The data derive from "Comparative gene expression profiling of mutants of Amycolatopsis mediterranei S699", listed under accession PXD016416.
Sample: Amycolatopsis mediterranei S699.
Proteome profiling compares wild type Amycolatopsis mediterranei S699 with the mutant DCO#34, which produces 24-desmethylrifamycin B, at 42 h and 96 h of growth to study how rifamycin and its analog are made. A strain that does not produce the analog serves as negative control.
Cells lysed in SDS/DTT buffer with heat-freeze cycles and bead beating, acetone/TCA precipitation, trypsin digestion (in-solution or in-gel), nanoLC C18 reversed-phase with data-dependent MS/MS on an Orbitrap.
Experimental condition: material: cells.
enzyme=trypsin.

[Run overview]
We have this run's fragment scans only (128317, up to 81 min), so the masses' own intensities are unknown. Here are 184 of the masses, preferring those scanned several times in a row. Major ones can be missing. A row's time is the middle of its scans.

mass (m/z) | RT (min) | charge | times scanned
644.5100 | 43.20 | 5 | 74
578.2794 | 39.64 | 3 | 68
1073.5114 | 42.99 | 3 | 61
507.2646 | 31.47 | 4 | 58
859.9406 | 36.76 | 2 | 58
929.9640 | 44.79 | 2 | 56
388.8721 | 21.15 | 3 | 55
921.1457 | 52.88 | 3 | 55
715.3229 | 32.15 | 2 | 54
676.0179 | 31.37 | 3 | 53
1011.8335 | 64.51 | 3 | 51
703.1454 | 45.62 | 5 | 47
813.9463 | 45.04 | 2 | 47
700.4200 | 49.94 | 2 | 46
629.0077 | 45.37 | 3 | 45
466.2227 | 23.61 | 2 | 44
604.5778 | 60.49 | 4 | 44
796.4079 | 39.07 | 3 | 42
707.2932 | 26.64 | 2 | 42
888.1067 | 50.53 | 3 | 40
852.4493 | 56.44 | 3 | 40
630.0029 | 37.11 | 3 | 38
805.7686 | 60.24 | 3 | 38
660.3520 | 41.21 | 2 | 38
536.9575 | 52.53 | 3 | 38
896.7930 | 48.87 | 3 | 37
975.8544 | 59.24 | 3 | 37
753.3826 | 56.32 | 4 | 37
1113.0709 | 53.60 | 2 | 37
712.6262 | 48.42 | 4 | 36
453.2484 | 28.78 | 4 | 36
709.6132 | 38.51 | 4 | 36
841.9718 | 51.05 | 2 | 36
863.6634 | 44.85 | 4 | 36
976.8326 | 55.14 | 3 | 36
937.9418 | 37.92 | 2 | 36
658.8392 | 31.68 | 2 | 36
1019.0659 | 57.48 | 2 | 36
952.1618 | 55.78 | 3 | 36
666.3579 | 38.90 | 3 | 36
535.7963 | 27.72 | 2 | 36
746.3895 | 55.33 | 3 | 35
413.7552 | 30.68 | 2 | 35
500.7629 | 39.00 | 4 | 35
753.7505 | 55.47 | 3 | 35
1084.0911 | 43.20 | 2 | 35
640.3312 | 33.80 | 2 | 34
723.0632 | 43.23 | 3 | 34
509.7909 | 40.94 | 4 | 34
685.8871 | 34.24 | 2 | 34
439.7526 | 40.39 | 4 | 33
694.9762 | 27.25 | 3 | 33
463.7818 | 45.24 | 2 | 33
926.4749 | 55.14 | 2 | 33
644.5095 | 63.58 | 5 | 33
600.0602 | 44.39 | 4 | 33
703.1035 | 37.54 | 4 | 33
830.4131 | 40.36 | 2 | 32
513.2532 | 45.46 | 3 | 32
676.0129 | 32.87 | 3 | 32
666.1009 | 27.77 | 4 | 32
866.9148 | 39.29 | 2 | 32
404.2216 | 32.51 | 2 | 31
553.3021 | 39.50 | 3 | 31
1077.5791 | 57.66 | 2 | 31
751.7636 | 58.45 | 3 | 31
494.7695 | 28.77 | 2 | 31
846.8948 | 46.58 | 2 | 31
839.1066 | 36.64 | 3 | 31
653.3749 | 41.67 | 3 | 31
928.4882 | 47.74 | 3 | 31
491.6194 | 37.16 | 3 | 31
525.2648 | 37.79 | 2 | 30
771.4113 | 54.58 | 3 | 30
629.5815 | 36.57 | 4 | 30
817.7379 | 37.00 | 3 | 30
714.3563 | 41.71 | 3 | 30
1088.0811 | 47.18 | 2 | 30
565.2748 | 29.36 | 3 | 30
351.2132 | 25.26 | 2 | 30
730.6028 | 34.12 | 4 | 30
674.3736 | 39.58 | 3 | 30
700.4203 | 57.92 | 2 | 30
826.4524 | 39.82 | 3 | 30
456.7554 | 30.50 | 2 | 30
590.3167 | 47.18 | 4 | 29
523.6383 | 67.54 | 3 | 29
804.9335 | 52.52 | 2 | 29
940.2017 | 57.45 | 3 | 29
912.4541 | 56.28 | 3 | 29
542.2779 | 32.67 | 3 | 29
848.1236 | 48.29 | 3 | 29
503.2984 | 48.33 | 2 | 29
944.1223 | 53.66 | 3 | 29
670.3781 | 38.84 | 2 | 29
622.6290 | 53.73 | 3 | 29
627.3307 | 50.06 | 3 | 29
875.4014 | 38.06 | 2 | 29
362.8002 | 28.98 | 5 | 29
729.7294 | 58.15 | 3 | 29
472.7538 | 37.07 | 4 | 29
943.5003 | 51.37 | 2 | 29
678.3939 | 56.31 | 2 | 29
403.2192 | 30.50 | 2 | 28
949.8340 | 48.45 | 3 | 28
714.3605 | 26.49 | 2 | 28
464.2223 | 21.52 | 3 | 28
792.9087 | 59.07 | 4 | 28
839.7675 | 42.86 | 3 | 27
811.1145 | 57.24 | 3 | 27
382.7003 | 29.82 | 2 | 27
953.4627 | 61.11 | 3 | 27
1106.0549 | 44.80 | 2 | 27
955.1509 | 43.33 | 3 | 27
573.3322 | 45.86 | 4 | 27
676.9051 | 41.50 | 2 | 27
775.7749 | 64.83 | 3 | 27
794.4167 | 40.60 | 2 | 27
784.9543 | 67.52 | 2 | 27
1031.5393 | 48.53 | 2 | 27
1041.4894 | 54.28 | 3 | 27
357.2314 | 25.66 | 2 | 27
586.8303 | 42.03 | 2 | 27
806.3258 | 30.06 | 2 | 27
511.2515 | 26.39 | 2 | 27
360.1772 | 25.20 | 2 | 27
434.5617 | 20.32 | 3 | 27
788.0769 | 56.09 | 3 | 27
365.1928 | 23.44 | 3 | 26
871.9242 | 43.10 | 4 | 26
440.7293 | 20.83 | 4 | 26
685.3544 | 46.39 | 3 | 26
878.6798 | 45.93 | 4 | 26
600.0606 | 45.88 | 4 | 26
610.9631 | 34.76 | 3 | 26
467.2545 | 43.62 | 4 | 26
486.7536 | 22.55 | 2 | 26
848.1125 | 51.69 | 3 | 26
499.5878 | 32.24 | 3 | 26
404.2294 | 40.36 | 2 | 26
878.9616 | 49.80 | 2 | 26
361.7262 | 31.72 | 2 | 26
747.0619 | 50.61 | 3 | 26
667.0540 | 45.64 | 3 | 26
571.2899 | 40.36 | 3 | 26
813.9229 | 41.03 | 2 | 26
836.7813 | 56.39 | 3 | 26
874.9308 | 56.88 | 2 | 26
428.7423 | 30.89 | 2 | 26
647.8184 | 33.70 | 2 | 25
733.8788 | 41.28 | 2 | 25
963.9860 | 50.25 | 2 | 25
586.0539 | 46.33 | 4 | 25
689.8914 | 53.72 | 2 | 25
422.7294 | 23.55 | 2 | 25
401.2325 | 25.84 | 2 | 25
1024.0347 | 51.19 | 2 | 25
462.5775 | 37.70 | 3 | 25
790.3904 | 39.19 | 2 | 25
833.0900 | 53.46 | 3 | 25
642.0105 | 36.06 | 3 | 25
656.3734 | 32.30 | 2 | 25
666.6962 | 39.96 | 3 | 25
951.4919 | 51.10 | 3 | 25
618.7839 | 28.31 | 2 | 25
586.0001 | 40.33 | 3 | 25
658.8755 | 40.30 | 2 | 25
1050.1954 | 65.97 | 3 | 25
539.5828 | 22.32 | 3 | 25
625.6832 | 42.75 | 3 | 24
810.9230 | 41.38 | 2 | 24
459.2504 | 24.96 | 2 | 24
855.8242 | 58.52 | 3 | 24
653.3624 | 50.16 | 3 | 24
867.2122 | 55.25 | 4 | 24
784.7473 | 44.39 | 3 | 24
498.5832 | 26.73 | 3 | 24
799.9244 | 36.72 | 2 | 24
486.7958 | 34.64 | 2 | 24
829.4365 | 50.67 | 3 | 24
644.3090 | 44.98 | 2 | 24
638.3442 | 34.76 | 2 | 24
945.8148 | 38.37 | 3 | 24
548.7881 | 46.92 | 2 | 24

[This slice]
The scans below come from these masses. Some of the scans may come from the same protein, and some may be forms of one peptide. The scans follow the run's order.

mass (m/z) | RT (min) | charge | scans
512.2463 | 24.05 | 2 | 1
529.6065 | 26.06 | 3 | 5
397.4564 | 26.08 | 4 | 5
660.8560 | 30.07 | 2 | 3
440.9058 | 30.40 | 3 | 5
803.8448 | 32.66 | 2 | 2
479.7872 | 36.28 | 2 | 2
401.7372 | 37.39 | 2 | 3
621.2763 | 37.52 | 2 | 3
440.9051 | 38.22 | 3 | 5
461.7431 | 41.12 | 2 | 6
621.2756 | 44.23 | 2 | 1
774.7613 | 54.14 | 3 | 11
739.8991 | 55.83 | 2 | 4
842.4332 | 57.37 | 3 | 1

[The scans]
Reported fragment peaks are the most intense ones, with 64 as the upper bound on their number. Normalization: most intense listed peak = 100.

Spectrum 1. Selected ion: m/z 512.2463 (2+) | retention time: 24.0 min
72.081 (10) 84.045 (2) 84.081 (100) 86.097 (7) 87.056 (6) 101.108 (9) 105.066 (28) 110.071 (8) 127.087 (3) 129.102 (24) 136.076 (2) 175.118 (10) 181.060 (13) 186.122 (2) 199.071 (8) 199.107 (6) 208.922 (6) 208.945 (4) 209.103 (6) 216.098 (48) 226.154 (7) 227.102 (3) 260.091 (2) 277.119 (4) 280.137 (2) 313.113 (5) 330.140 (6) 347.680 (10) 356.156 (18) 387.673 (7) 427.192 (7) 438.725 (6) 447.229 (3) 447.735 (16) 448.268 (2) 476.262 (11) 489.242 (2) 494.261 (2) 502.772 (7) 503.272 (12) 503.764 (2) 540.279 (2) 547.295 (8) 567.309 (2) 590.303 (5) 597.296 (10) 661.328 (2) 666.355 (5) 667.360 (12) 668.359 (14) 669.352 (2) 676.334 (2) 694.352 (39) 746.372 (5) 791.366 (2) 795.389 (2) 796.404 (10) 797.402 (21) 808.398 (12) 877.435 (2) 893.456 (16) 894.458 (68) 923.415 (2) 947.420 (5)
Potential peptides: {"SQNPGLAHAE": "very high"}
Source protein: Bifunctional purine biosynthesis protein PurH (purH, A0A9R0NRI4)
Fragment annotation:
immonium E-H2O	84.045
immonium L/I	86.097
immonium N	87.056
immonium H	110.071
b(2)-NH3	199.071
b(2)	216.098
b(3)-NH3	313.113
b(3)	330.140
y(7)²⁺	347.680
y(3)	356.156
b(4)	427.192
b(9)²⁺	438.725
int. PGLAH	476.262
y(5)	540.279
int. PGLAHA	547.295
b(6)	597.296
y(7)-H2O	676.334
y(7)	694.352
y(8)-NH3	791.366
y(8)	808.398

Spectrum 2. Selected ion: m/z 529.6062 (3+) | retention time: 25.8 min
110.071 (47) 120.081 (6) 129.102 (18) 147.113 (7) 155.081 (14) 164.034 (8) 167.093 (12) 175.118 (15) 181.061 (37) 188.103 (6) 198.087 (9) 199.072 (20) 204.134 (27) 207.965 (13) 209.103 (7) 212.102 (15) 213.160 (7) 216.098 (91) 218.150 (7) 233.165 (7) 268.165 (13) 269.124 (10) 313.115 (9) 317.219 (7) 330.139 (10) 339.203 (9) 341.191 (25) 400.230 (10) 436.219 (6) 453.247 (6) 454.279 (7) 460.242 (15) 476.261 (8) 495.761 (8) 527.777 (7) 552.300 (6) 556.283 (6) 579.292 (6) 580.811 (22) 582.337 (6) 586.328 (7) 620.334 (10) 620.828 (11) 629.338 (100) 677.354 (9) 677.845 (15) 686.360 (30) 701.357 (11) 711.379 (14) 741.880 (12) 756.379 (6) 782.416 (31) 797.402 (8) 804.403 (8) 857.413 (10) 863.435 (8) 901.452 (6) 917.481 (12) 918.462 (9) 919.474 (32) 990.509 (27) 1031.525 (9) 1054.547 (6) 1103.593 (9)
Compared with scan 1, this peptide measures about 563.32 Da heavier. The peaks in common include that scan's b(2) and b(3). Shifted by that mass, divided by the ion's charge: scan 1's y(3) to 919.474 (y(8) here), y(5) to 1103.593 (y(10) here), y(7)²⁺ to 629.338 (y(12)²⁺ here).
Potential peptides: {"SQNPGLAHAEQLHGK": "very high"}
Source protein: Bifunctional purine biosynthesis protein PurH (purH, A0A9R0NRI4)
Fragment annotation:
immonium H	110.071
y(1)-H2O	129.102
y(1)	147.113
int. PG	155.081
a(2)	188.103
b(2)-H2O	198.087
b(2)-NH3	199.072
y(2)	204.134
int. AH	209.103
int. NP	212.102
b(2)	216.098
int. PGL	268.165
int. NPG	269.124
b(3)-NH3	313.115
b(3)	330.139
int. PGLA	339.203
y(3)	341.191
y(4)	454.279
y(8)²⁺	460.242
int. PGLAH	476.261
y(9)²⁺	495.761
y(10)²⁺	552.300
b(6)-H2O	579.292
y(11)²⁺	580.811
y(5)	582.337
y(12)-H2O²⁺	620.334
y(12)-NH3²⁺	620.828
y(12)²⁺	629.338
y(13)-H2O²⁺	677.354
y(13)-NH3²⁺	677.845
y(13)²⁺	686.360
y(6)	711.379
y(14)-NH3²⁺	741.880
y(7)	782.416
y(8)	919.474
y(9)	990.509
y(10)	1103.593

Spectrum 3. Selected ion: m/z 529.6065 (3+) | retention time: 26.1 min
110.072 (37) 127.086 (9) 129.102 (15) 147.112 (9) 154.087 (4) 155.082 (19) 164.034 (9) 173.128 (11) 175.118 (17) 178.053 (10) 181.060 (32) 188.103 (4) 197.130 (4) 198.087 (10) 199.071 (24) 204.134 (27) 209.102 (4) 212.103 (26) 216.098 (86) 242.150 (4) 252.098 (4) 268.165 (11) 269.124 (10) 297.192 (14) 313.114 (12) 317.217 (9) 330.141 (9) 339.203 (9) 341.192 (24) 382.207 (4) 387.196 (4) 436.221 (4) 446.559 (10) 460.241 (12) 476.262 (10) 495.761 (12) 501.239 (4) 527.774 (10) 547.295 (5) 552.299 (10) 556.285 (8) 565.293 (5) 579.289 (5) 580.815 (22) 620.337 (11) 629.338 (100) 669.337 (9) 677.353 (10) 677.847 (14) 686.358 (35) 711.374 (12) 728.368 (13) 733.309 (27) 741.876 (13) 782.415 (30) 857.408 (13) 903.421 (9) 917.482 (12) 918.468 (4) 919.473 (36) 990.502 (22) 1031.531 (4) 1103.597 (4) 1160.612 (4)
Same precursor as scan 2 and at about the same time. The peaks in common include scan 2's y(8)²⁺, y(9), y(9)²⁺, y(10), y(10)²⁺, y(11)²⁺, y(12)²⁺ and y(13)²⁺.
Potential peptides: {"SQNPGLAHAEQLHGK": "very high"}
Source protein: Bifunctional purine biosynthesis protein PurH (purH, A0A9R0NRI4)
Fragment annotation:
immonium H	110.072
int. PG-CO	127.086
y(1)-H2O	129.102
y(1)	147.112
int. PG	155.082
a(2)	188.103
b(2)-H2O	198.087
b(2)-NH3	199.071
y(2)	204.134
int. AH	209.102
int. NP	212.103
b(2)	216.098
int. QL	242.150
int. PGL	268.165
int. NPG	269.124
b(3)-NH3	313.114
b(3)	330.141
int. PGLA	339.203
y(3)	341.192
int. NPGL	382.207
y(8)²⁺	460.241
int. PGLAH	476.262
y(9)²⁺	495.761
int. PGLAHA	547.295
y(10)²⁺	552.299
b(6)-H2O	579.289
y(11)²⁺	580.815
y(12)-H2O²⁺	620.337
y(12)²⁺	629.338
y(13)-H2O²⁺	677.353
y(13)-NH3²⁺	677.847
y(13)²⁺	686.358
y(6)	711.374
y(14)-NH3²⁺	741.876
y(7)	782.415
y(8)	919.473
y(9)	990.502
y(10)	1103.597
y(11)	1160.612

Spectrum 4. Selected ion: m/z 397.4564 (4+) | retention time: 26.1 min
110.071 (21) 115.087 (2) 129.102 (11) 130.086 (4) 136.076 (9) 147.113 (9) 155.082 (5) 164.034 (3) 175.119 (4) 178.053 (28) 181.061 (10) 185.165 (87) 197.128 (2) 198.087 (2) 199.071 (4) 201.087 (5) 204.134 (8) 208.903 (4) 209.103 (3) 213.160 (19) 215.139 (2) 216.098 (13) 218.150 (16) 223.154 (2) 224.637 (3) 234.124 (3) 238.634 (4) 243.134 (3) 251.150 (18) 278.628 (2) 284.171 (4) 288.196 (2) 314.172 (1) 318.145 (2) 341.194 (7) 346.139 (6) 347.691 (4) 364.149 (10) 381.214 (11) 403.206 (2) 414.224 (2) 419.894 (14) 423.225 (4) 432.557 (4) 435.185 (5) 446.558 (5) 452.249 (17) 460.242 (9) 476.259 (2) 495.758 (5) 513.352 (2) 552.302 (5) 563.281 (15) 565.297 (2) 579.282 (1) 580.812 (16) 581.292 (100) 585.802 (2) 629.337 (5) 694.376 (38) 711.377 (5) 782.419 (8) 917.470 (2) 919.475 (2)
Same neutral mass as scan 2, at another charge and at about the same time. Recurring here: that scan's y(6), y(7), y(8), y(8)²⁺, y(9)²⁺, y(10)²⁺, y(11)²⁺ and y(12)²⁺.
Potential peptides: {"SQNPGLAHAEQLHGK": "very high"}
Source protein: Bifunctional purine biosynthesis protein PurH (purH, A0A9R0NRI4)
Fragment annotation:
immonium H	110.071
y(1)-H2O	129.102
y(1)-NH3	130.086
y(1)	147.113
b(2)-H2O	198.087
b(2)-NH3	199.071
y(2)	204.134
b(2)	216.098
y(3)	341.194
b(8)²⁺	403.206
y(12)³⁺	419.894
y(8)²⁺	460.242
int. PGLAH	476.259
y(9)²⁺	495.758
y(10)²⁺	552.302
b(6)-H2O	579.282
y(11)²⁺	580.812
y(12)²⁺	629.337
y(6)	711.377
y(7)	782.419
y(8)	919.475
Apparently also in the isolation window: VIEAYAK (2+), giving b(2) 213.160, y(2) 218.150, y(3) 381.214, y(4) 452.249, y(5) 581.292, y(6) 694.376

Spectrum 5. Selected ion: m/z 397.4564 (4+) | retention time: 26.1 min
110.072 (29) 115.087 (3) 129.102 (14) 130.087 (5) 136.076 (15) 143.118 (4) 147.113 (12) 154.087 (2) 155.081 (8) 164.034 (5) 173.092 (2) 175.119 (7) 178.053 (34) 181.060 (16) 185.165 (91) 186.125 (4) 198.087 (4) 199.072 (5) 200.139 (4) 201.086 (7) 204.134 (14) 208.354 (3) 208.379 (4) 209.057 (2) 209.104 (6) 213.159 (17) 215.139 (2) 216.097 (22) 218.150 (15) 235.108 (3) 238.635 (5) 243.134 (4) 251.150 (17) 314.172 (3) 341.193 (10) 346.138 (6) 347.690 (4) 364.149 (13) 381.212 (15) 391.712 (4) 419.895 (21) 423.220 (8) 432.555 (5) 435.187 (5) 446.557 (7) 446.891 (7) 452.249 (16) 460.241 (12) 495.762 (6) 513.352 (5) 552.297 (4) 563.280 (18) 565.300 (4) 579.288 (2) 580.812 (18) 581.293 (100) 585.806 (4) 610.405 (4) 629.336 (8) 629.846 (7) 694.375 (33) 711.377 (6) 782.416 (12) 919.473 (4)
Same precursor as scan 4 and at about the same time. Recurring here: scan 4's y(7), y(8), y(8)²⁺, y(9)²⁺, y(10)²⁺, y(11)²⁺, y(12)²⁺ and y(12)³⁺.
Potential peptides: {"SQNPGLAHAEQLHGK": "very high"}
Source protein: Bifunctional purine biosynthesis protein PurH (purH, A0A9R0NRI4)
Fragment annotation:
immonium H	110.072
y(1)-H2O	129.102
y(1)-NH3	130.087
y(1)	147.113
y(2)-H2O	186.125
b(2)-H2O	198.087
b(2)-NH3	199.072
y(2)	204.134
b(2)	216.097
y(3)	341.193
y(7)²⁺	391.712
y(12)³⁺	419.895
y(8)²⁺	460.241
y(9)²⁺	495.762
y(10)²⁺	552.297
b(6)-H2O	579.288
y(11)²⁺	580.812
y(12)²⁺	629.336
y(6)	711.377
y(7)	782.416
y(8)	919.473
Apparently also in the isolation window: VIEAYAK (2+), giving b(2) 213.159, y(2) 218.150, y(3) 381.212, y(4) 452.249, y(5) 581.293, y(6) 694.375

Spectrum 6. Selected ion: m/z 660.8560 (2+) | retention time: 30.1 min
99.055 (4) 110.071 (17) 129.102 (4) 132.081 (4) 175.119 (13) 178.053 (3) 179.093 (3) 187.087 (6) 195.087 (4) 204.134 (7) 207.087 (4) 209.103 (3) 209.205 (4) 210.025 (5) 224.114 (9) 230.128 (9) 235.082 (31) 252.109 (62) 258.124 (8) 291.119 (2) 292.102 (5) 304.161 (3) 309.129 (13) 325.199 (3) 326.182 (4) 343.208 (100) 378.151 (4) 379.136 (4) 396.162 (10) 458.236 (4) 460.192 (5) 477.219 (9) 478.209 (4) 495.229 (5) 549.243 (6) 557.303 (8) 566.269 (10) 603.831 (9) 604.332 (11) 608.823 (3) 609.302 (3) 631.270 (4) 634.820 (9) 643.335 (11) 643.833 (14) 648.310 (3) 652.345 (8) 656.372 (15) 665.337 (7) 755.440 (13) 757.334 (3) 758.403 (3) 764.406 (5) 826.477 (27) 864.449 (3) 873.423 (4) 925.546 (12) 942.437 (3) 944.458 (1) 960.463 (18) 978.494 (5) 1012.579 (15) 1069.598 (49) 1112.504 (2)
Potential peptides: {"NHGSVAVVVDPAR": "very high"}
Source protein: Bifunctional purine biosynthesis protein PurH (purH, A0A9R0NRI4)
Fragment annotation:
immonium H	110.071
y(1)	175.119
int. HG	195.087
a(2)	224.114
b(2)-NH3	235.082
b(2)	252.109
b(3)-H2O	291.119
b(3)-NH3	292.102
b(3)	309.129
y(3)-H2O	325.199
y(3)-NH3	326.182
y(3)	343.208
b(4)-H2O	378.151
b(4)-NH3	379.136
b(4)	396.162
y(4)	458.236
b(5)-H2O	477.219
b(5)-NH3	478.209
b(5)	495.229
b(6)-NH3	549.243
y(5)	557.303
b(6)	566.269
y(12)²⁺	603.831
y(12)²⁺ iso1	604.332
b(7)-NH3	648.310
prec-NH3²⁺	652.345
y(6)	656.372
b(7)	665.337
y(7)	755.440
b(8)	764.406
y(8)	826.477
y(9)	925.546
b(10)	978.494
y(10)	1012.579
y(11)	1069.598

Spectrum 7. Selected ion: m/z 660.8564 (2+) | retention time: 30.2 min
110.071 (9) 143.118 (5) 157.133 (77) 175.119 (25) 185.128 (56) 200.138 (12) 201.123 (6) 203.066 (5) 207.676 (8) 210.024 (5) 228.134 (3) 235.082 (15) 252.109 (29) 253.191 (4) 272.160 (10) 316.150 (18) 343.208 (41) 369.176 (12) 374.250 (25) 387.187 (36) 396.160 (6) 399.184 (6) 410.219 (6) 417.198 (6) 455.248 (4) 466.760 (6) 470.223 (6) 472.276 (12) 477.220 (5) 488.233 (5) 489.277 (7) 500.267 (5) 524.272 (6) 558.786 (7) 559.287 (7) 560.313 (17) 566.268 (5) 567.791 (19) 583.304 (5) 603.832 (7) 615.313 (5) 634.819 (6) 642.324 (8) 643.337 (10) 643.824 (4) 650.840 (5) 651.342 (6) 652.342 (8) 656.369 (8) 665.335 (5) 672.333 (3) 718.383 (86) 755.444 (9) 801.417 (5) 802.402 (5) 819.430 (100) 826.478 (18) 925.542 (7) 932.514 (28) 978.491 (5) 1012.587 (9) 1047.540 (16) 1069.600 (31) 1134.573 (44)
The same precursor as scan 6 and at about the same time. Shared peaks include that scan's y(3), y(6), y(7), y(8), y(9), y(10), y(11) and y(12)²⁺.
Potential peptides: {"NHGSVAVVVDPAR": "very high"}
Source protein: Bifunctional purine biosynthesis protein PurH (purH, A0A9R0NRI4)
Fragment annotation:
immonium H	110.071
y(1)	175.119
b(2)-NH3	235.082
b(2)	252.109
y(3)	343.208
b(4)	396.160
b(5)-H2O	477.220
b(6)	566.268
y(12)²⁺	603.832
prec-NH3²⁺	652.342
y(6)	656.369
b(7)	665.335
y(7)	755.444
y(8)	826.478
y(9)	925.542
b(10)	978.491
y(10)	1012.587
y(11)	1069.600
Apparently also in the isolation window: ALSDLTGTADAKR (2+), giving b(2) 185.128, b(3) 272.160, y(3) 374.250, b(4) 387.187, y(4) 489.277, b(5) 500.267, y(5) 560.313, y(7) 718.383, y(8) 819.430, y(9) 932.514, y(10) 1047.540, y(11) 1134.573

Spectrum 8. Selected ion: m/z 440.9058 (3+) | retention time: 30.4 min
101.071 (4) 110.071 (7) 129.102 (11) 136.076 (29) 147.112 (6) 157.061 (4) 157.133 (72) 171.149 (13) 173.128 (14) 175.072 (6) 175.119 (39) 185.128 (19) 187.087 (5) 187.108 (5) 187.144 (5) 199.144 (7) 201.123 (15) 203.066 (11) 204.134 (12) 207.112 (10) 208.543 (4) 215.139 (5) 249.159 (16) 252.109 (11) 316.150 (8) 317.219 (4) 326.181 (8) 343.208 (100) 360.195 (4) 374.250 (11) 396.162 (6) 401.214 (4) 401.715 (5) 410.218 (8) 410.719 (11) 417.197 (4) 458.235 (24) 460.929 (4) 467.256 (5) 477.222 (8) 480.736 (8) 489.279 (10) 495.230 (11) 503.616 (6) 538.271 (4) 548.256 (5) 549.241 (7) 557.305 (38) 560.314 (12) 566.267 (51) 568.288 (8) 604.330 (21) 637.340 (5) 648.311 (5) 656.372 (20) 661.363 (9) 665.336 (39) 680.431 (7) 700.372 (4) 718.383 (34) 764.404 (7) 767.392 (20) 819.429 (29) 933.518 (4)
The same neutral mass as scan 6, in a different charge state and at about the same time. Shared peaks include scan 6's b(6), b(7), b(8), y(1), y(3), y(4), y(5) and y(6).
Potential peptides: {"NHGSVAVVVDPAR": "very high"}
Source protein: Bifunctional purine biosynthesis protein PurH (purH, A0A9R0NRI4)
Fragment annotation:
immonium H	110.071
int. VV-CO	171.149
y(1)	175.119
int. SV	187.108
int. VV	199.144
b(2)	252.109
y(3)-NH3	326.181
y(3)	343.208
b(4)	396.162
y(4)	458.235
b(5)-H2O	477.222
b(5)	495.230
a(6)	538.271
b(6)-H2O	548.256
b(6)-NH3	549.241
y(5)	557.305
b(6)	566.267
a(7)	637.340
b(7)-NH3	648.311
y(6)	656.372
b(7)	665.336
b(8)	764.404
Apparently also in the isolation window: ALSDLTGTADAKR (3+), giving b(2) 185.128, y(3) 374.250, y(4) 489.279, y(5) 560.314, y(6) 661.363, y(7) 718.383, y(8) 819.429

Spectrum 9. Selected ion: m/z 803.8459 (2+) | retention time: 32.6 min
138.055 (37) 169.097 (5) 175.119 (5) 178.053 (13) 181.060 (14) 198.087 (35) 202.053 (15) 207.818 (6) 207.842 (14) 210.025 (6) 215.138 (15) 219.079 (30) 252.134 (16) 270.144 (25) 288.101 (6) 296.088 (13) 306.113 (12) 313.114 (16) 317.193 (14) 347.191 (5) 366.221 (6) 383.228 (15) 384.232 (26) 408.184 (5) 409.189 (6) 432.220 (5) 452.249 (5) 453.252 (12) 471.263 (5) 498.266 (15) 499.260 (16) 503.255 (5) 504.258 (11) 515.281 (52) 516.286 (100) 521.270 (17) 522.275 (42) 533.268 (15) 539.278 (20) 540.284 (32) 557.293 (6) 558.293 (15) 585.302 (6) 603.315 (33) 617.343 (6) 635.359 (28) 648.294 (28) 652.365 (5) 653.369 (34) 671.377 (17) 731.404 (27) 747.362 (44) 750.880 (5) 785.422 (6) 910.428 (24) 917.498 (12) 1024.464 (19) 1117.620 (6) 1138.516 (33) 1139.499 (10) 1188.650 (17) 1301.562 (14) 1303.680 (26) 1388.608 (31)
Potential peptides: {"AM(ox)SYNNYVDTDAAR": "very high"}
Source protein: Bifunctional purine biosynthesis protein PurH (purH, A0A9R0NRI4)
Fragment annotation:
y(1)	175.119
b(2)	219.079
b(3)-H2O	288.101
b(3)	306.113
y(3)	317.193
y(4)	432.220
y(5)	533.268
y(6)	648.294
y(7)	747.362
y(8)	910.428
y(9)	1024.464
y(10)	1138.516
y(12)	1388.608

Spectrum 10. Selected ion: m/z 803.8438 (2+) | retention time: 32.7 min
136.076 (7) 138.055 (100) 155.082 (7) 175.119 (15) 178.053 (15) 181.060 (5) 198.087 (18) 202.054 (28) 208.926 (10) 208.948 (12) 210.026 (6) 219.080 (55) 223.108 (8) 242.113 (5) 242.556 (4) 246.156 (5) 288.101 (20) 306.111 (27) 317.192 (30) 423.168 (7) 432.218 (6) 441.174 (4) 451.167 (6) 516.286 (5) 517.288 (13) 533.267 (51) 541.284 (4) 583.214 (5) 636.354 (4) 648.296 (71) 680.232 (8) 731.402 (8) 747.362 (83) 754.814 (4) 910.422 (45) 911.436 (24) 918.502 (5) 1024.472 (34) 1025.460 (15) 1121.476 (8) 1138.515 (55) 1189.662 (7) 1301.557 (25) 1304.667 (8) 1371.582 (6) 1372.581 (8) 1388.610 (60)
The same precursor as scan 9 and at about the same time. Shared peaks include that scan's y(4), y(5), y(6), y(7), y(8), y(9), y(10) and y(12).
Potential peptides: {"AM(ox)SYNNYVDTDAAR": "very high"}
Source protein: Bifunctional purine biosynthesis protein PurH (purH, A0A9R0NRI4)
Fragment annotation:
immonium Y	136.076
b(2)-CH4SO	155.082
y(1)	175.119
b(2)	219.080
b(3)-CH4SO	242.113
y(2)	246.156
b(3)-H2O	288.101
b(3)	306.111
y(3)	317.192
y(4)	432.218
b(4)-H2O	451.167
y(5)	533.267
b(5)	583.214
y(6)	648.296
b(6)-NH3	680.232
y(7)	747.362
y(8)	910.422
y(9)	1024.472
y(10)-NH3	1121.476
y(10)	1138.515
y(11)	1301.557
y(12)-NH3	1371.582
y(12)-NH3 iso1	1372.581
y(12)	1388.610

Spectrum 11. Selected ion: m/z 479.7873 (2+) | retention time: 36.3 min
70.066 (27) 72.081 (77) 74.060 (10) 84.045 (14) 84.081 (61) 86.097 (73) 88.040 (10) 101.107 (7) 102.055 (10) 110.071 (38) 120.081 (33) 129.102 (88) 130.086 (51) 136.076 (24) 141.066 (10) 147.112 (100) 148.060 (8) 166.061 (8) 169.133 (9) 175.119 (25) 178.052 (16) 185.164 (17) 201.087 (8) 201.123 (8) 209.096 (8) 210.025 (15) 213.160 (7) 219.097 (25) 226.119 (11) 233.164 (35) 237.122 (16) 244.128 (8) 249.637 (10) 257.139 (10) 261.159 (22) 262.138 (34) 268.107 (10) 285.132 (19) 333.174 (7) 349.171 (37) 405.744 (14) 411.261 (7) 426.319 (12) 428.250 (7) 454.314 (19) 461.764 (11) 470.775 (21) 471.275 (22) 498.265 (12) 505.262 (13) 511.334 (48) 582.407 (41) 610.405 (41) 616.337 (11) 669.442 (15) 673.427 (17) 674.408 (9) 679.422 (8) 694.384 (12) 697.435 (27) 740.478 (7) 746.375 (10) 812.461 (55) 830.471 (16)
Potential peptides: {"RALIGVSDK": "very high"}
Source protein: Bifunctional purine biosynthesis protein PurH (purH, A0A9R0NRI4)
Fragment annotation:
immonium V	72.081
immonium K-NH3	84.081
immonium L/I	86.097
immonium D	88.040
immonium K	101.107
y(1)-H2O	129.102
y(1)-NH3	130.086
y(1)	147.112
y(2)-H2O	244.128
y(2)	262.138
y(3)	349.171
a(4)	426.319
b(4)	454.314
prec-NH3²⁺	471.275
y(5)	505.262
b(5)	511.334
a(6)	582.407
b(6)	610.405
a(7)	669.442
b(7)-H2O	679.422
b(7)	697.435
b(8)	812.461

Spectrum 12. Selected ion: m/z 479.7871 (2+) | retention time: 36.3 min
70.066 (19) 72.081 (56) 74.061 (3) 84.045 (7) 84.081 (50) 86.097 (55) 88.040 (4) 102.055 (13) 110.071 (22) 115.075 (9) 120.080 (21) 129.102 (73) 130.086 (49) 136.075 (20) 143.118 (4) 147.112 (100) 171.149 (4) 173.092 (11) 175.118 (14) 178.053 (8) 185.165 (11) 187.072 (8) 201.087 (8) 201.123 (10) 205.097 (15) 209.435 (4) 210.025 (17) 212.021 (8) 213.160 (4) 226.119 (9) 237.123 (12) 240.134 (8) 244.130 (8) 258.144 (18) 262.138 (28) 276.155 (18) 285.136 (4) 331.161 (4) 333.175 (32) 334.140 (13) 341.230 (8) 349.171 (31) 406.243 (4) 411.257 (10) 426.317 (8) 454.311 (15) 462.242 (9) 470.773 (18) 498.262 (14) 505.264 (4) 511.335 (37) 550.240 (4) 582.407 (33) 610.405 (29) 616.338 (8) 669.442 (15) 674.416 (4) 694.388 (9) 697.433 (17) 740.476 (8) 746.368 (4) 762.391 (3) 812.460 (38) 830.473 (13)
The same precursor as scan 11 and at about the same time. Shared peaks include that scan's b(5), b(6), b(7), b(8), y(1), y(2), y(3) and y(5).
Potential peptides: {"RALIGVSDK": "very high"}
Source protein: Bifunctional purine biosynthesis protein PurH (purH, A0A9R0NRI4)
Fragment annotation:
immonium V	72.081
immonium K-NH3	84.081
immonium L/I	86.097
immonium D	88.040
y(1)-H2O	129.102
y(1)-NH3	130.086
y(1)	147.112
y(2)-H2O	244.130
y(2)	262.138
y(3)-H2O	331.161
b(3)	341.230
y(3)	349.171
a(4)	426.317
b(4)	454.311
prec-H2O²⁺	470.773
y(5)	505.264
b(5)	511.335
a(6)	582.407
b(6)	610.405
a(7)	669.442
b(7)	697.433
b(8)	812.460

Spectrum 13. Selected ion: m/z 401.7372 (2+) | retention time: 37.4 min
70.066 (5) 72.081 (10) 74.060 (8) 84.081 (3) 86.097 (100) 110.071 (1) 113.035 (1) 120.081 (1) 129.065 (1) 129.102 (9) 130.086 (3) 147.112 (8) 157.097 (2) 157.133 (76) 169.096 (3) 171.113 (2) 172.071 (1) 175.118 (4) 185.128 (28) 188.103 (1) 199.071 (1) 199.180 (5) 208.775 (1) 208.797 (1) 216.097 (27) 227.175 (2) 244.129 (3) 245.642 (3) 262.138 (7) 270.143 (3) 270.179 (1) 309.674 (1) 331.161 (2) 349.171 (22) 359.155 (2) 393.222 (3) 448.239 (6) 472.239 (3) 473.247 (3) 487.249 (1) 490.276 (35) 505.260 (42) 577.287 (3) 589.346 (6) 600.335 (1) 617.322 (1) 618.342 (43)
Against scan 12, the neutral mass is about 156.10 Da lighter. Recurring here: scan 12's y(1), y(2), y(3) and y(5). Moved by the same mass: scan 12's b(3) to 185.128 (b(2) here).
Potential peptides: {"ALIGVSDK": "very high"}
Source protein: Bifunctional purine biosynthesis protein PurH (purH, A0A9R0NRI4)
Fragment annotation:
immonium V	72.081
immonium K-NH3	84.081
immonium L/I	86.097
y(1)-H2O	129.102
y(1)-NH3	130.086
y(1)	147.112
int. GV	157.097
a(2)	157.133
int. IG	171.113
b(2)	185.128
int. LI-CO	199.180
int. LI	227.175
y(2)-H2O	244.129
y(2)	262.138
int. IGV	270.179
y(6)²⁺	309.674
y(3)-H2O	331.161
y(3)	349.171
int. GVSD	359.155
prec-NH3²⁺	393.222
y(4)	448.239
y(5)-H2O	487.249
y(5)	505.260
y(6)-H2O	600.335
y(6)	618.342

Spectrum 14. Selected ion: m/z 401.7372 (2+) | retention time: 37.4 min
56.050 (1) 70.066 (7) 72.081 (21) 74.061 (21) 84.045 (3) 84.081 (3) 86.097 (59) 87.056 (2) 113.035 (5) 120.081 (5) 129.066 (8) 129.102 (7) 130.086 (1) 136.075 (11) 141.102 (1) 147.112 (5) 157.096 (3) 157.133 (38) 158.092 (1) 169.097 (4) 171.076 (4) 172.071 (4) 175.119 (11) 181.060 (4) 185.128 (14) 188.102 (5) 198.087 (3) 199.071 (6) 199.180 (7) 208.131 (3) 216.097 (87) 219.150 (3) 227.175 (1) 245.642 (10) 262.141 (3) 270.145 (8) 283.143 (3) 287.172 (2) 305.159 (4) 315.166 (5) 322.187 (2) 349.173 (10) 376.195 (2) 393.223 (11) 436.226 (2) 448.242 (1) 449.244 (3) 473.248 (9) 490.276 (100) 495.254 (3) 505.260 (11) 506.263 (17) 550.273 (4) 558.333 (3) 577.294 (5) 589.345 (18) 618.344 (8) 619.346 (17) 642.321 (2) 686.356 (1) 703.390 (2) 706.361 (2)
The same precursor as scan 13 and at about the same time. The peaks in common include scan 13's b(2), y(1), y(2), y(3), y(4), y(5) and y(6).
Potential peptides: {"ALIGVSDK": "very high"}
Source protein: Bifunctional purine biosynthesis protein PurH (purH, A0A9R0NRI4)
Fragment annotation:
immonium V	72.081
immonium K-NH3	84.081
immonium L/I	86.097
y(1)-H2O	129.102
y(1)-NH3	130.086
y(1)	147.112
a(2)	157.133
b(2)	185.128
y(2)	262.141
y(3)	349.173
prec-NH3²⁺	393.223
y(4)	448.242
y(5)	505.260
y(6)	618.344
Apparently also in the isolation window: TNVPAFR (2+), giving y(1) 175.119, b(2) 216.097, b(3) 315.166, y(2) 322.187, y(4) 490.276, y(5) 589.345, y(6) 703.390

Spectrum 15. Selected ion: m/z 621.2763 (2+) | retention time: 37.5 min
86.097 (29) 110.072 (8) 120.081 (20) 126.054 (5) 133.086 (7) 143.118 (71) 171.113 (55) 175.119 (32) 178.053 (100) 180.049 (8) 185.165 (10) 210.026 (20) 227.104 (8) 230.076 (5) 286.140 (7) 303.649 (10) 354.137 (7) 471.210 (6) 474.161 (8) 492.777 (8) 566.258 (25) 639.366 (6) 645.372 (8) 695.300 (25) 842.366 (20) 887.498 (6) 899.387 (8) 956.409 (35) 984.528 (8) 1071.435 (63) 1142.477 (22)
Potential peptides: {"VADGGFEFEDR": "very high"}
Source protein: Bifunctional purine biosynthesis protein PurH (purH, A0A9R0NRI4)
Fragment annotation:
immonium F	120.081
a(2)	143.118
b(2)	171.113
y(1)	175.119
int. DGG	230.076
b(3)	286.140
y(4)	566.258
y(5)	695.300
y(6)	842.366
y(7)	899.387
y(8)	956.409
y(9)	1071.435
y(10)	1142.477

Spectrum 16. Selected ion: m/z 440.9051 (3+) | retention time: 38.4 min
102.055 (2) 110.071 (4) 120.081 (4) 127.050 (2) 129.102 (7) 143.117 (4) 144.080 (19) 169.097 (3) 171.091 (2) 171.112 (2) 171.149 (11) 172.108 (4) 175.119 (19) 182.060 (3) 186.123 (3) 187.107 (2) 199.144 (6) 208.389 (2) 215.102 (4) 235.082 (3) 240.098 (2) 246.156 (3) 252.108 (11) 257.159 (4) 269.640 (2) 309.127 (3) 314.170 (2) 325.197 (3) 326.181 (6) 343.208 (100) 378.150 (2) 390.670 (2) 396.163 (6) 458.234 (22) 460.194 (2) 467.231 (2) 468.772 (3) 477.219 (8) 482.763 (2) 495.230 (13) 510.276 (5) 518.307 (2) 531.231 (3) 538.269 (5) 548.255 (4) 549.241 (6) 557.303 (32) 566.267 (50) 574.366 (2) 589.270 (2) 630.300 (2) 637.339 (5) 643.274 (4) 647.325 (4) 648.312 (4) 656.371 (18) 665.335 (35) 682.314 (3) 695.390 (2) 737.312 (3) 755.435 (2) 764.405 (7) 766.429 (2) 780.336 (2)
Same precursor as scan 8, but 8 min later. Recurring here: scan 8's b(6), b(7), b(8), y(1), y(3), y(4), y(5) and y(6).
Potential peptides: {"NHGSVAVVVDPAR": "very high"}
Source protein: Bifunctional purine biosynthesis protein PurH (purH, A0A9R0NRI4)
Fragment annotation:
immonium H	110.071
int. VA-CO	143.117
int. PA	169.097
int. VA	171.112
int. VV-CO	171.149
y(3)²⁺	172.108
y(1)	175.119
int. SV	187.107
int. VV	199.144
int. VD	215.102
b(2)-NH3	235.082
y(2)	246.156
b(2)	252.108
b(3)	309.127
int. VVD	314.170
y(3)-H2O	325.197
y(3)-NH3	326.181
y(3)	343.208
b(4)-H2O	378.150
b(4)	396.163
y(4)	458.234
a(5)	467.231
b(5)-H2O	477.219
b(5)	495.230
a(6)	538.269
b(6)-H2O	548.255
b(6)-NH3	549.241
y(5)	557.303
b(6)	566.267
a(7)	637.339
b(7)-H2O	647.325
b(7)-NH3	648.312
y(6)	656.371
b(7)	665.335
y(7)	755.435
b(8)	764.405

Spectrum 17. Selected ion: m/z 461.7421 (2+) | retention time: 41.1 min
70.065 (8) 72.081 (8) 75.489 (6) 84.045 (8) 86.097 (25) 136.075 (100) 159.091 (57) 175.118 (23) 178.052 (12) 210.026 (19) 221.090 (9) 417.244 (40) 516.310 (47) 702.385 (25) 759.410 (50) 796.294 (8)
Potential peptides: {"YGWVLER": "very high"}
Source protein: Bifunctional purine biosynthesis protein PurH (purH, A0A9R0NRI4)
Fragment annotation:
immonium V	72.081
immonium E-H2O	84.045
immonium L/I	86.097
immonium Y	136.075
immonium W	159.091
y(1)	175.118
b(2)	221.090
y(3)	417.244
y(4)	516.310
y(5)	702.385
y(6)	759.410

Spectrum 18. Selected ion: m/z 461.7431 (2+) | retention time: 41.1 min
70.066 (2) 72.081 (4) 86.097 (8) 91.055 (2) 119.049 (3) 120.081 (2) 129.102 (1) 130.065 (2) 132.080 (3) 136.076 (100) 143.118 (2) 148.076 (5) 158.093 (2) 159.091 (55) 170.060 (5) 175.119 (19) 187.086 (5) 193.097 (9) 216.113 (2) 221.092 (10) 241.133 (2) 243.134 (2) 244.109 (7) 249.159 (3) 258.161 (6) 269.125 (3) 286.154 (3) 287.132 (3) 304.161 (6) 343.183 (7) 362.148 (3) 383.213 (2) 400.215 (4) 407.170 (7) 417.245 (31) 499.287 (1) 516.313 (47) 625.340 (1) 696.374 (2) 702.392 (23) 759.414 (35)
Same precursor as scan 17 and at about the same time. Shared peaks include scan 17's b(2), y(1), y(3), y(4), y(5) and y(6).
Potential peptides: {"YGWVLER": "very high"}
Source protein: Bifunctional purine biosynthesis protein PurH (purH, A0A9R0NRI4)
Fragment annotation:
immonium V	72.081
immonium L/I	86.097
immonium Y	136.076
y(1)-NH3	158.093
immonium W	159.091
y(1)	175.119
a(2)	193.097
int. GW-CO	216.113
b(2)	221.092
int. LE	243.134
int. GW	244.109
y(2)-H2O	286.154
y(2)-NH3	287.132
y(2)	304.161
y(5)-NH3²⁺	343.183
y(3)-NH3	400.215
b(3)	407.170
y(3)	417.245
y(4)-NH3	499.287
y(4)	516.313
y(5)	702.392
y(6)	759.414

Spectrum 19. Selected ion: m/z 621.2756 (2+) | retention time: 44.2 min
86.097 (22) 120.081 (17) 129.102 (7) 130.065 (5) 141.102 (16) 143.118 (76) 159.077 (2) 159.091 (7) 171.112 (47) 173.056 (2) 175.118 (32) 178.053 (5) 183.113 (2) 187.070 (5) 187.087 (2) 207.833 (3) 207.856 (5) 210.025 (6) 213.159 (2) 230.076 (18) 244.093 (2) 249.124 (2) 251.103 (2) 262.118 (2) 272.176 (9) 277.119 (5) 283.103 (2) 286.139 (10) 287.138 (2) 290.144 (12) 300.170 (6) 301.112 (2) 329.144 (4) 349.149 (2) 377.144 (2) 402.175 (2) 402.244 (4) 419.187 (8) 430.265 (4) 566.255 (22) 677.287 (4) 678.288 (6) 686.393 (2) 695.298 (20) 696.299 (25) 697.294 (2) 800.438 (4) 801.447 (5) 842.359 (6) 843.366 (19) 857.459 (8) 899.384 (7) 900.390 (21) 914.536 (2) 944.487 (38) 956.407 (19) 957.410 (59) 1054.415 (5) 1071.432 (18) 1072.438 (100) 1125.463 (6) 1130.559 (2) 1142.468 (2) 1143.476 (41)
The same precursor as scan 15, but 7 min later. The peaks in common include that scan's y(1), y(4), y(5), y(6), y(7), y(8), y(9) and y(10).
Potential peptides: {"VADGGFEFEDR": "very high"}
Source protein: Bifunctional purine biosynthesis protein PurH (purH, A0A9R0NRI4)
Fragment annotation:
immonium F	120.081
a(2)	143.118
b(2)	171.112
y(1)	175.118
int. DGG	230.076
int. ADG	244.093
int. GGF	262.118
b(3)	286.139
y(2)	290.144
int. ADGG	301.112
int. DGGF	377.144
y(3)	419.187
y(4)	566.255
y(5)-H2O	677.287
y(5)	695.298
y(6)	842.359
y(7)	899.384
y(8)	956.407
y(9)-NH3	1054.415
y(9)	1071.432
y(10)	1142.468

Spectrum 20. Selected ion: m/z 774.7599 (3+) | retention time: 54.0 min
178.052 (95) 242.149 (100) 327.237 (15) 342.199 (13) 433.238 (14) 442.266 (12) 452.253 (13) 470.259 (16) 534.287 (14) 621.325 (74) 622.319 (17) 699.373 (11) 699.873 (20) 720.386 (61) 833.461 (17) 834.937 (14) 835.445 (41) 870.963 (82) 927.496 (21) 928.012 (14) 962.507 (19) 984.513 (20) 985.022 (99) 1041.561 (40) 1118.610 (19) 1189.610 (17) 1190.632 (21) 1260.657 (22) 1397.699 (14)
Potential peptides: {"AGLLDLATGLHAAGVEIVSTGGTAK": "very high"}
Source protein: Bifunctional purine biosynthesis protein PurH (purH, A0A9R0NRI4)
Fragment annotation:
b(3)	242.149
int. LLD	342.199
y(5)	433.238
a(5)	442.266
b(5)-H2O	452.253
b(5)	470.259
y(6)	534.287
y(7)	621.325
y(14)-NH3²⁺	622.319
y(15)²⁺	699.373
y(8)	720.386
y(9)	833.461
y(18)²⁺	834.937
y(10)	962.507
y(21)²⁺	984.513
y(12)	1118.610
y(14)	1260.657

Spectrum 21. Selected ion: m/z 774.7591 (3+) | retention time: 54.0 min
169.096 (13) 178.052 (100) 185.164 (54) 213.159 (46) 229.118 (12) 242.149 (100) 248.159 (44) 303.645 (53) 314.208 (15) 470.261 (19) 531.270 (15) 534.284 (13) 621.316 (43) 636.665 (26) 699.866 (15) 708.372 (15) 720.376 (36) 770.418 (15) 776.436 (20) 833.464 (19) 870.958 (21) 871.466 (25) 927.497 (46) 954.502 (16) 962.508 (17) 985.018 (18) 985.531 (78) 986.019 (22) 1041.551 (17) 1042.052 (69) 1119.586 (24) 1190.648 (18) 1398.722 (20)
Same precursor as scan 20 and at about the same time. Recurring here: scan 20's b(3), b(5), y(6), y(7), y(8), y(9) and y(10).
Potential peptides: {"AGLLDLATGLHAAGVEIVSTGGTAK": "high"}
Source protein: Bifunctional purine biosynthesis protein PurH (purH, A0A9R0NRI4)
Fragment annotation:
b(3)	242.149
b(5)	470.261
y(6)	534.284
y(7)	621.316
y(8)	720.376
y(9)	833.464
y(10)	962.508

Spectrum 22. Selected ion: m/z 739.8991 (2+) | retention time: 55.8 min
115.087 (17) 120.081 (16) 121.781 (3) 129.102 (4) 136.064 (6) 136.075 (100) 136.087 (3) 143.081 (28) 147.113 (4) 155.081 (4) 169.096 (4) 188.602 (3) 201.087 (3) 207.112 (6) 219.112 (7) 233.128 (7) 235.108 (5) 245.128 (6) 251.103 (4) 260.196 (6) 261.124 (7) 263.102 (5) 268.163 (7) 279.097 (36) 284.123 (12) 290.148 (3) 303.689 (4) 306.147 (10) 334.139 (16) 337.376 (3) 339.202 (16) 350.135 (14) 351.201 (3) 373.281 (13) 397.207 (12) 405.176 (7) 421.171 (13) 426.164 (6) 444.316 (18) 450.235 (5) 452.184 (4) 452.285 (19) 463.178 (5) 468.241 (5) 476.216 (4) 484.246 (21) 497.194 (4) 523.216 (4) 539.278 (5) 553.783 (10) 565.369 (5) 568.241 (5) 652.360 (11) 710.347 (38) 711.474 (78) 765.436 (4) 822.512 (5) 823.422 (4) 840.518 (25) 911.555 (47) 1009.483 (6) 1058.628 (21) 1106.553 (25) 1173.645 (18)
Potential peptides: {"AAYDFAEPAVAIIK": "very high"}
Source protein: Bifunctional purine biosynthesis protein PurH (purH, A0A9R0NRI4)
Fragment annotation:
a(2)	115.087
immonium F	120.081
y(1)-H2O	129.102
immonium Y	136.075
b(2)	143.081
y(1)	147.113
int. PA	169.096
int. AE	201.087
int. AY-CO	207.112
int. FA	219.112
int. AY	235.108
int. YD-CO	251.103
y(2)	260.196
int. DF	263.102
int. PAV	268.163
int. YD	279.097
b(3)	306.147
int. DFA	334.139
int. PAVA	339.202
int. AYD	350.135
y(3)	373.281
int. EPAV	397.207
b(4)	421.171
int. YDF	426.164
y(4)	444.316
int. PAVAI	452.285
int. PAVAII	565.369
b(5)	568.241
y(7)	711.474
y(8)-H2O	822.512
y(8)	840.518
y(9)	911.555
y(10)	1058.628
y(11)	1173.645

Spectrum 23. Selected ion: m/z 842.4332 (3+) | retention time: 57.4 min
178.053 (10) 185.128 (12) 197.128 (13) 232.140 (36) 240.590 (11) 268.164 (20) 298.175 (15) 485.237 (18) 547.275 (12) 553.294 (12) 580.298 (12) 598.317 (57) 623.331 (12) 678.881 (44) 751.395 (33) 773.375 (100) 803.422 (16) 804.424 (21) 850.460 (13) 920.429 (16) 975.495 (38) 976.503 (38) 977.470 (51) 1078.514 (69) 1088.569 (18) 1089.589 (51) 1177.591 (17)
Potential peptides: {"AIADAGVPVTPVEQVTGFPESLDGR": "high"}
Source protein: Bifunctional purine biosynthesis protein PurH (purH, A0A9R0NRI4)
Fragment annotation:
b(2)	185.128
int. VP	197.128
y(2)	232.140
int. PVT	298.175
y(5)	547.275
int. PVEQV	553.294
b(7)-H2O	580.298
b(7)	598.317
y(7)	773.375
y(8)	920.429
y(9)	977.470
y(10)	1078.514
y(11)	1177.591

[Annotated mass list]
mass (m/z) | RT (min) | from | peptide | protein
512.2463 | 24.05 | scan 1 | SQNPGLAHAE | purH
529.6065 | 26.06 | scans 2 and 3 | SQNPGLAHAEQLHGK | purH
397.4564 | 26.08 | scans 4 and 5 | SQNPGLAHAEQLHGK | purH
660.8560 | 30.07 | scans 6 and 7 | NHGSVAVVVDPAR | purH
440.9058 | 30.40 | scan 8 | NHGSVAVVVDPAR | purH
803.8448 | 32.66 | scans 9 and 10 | AM(ox)SYNNYVDTDAAR | purH
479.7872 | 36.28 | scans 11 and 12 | RALIGVSDK | purH
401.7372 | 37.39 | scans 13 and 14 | ALIGVSDK | purH
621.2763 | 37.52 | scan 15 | VADGGFEFEDR | purH
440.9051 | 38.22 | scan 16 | NHGSVAVVVDPAR | purH
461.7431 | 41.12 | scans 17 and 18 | YGWVLER | purH
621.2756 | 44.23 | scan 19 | VADGGFEFEDR | purH
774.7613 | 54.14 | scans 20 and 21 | AGLLDLATGLHAAGVEIVSTGGTAK | purH
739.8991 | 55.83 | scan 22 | AAYDFAEPAVAIIK | purH
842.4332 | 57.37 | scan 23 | AIADAGVPVTPVEQVTGFPESLDGR | purH

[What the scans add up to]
- Scans 1, 2, 3, 4, 5, 6, 7, 8, 9, 10, 11, 12, 13, 14, 15, 16, 17, 18, 19, 20, 21, 22 and 23: 11 peptides of Bifunctional purine biosynthesis protein PurH (purH, A0A9R0NRI4). These scans cover residues 12-70, 144-174, 240-268 and 270-283 of its 522 residues.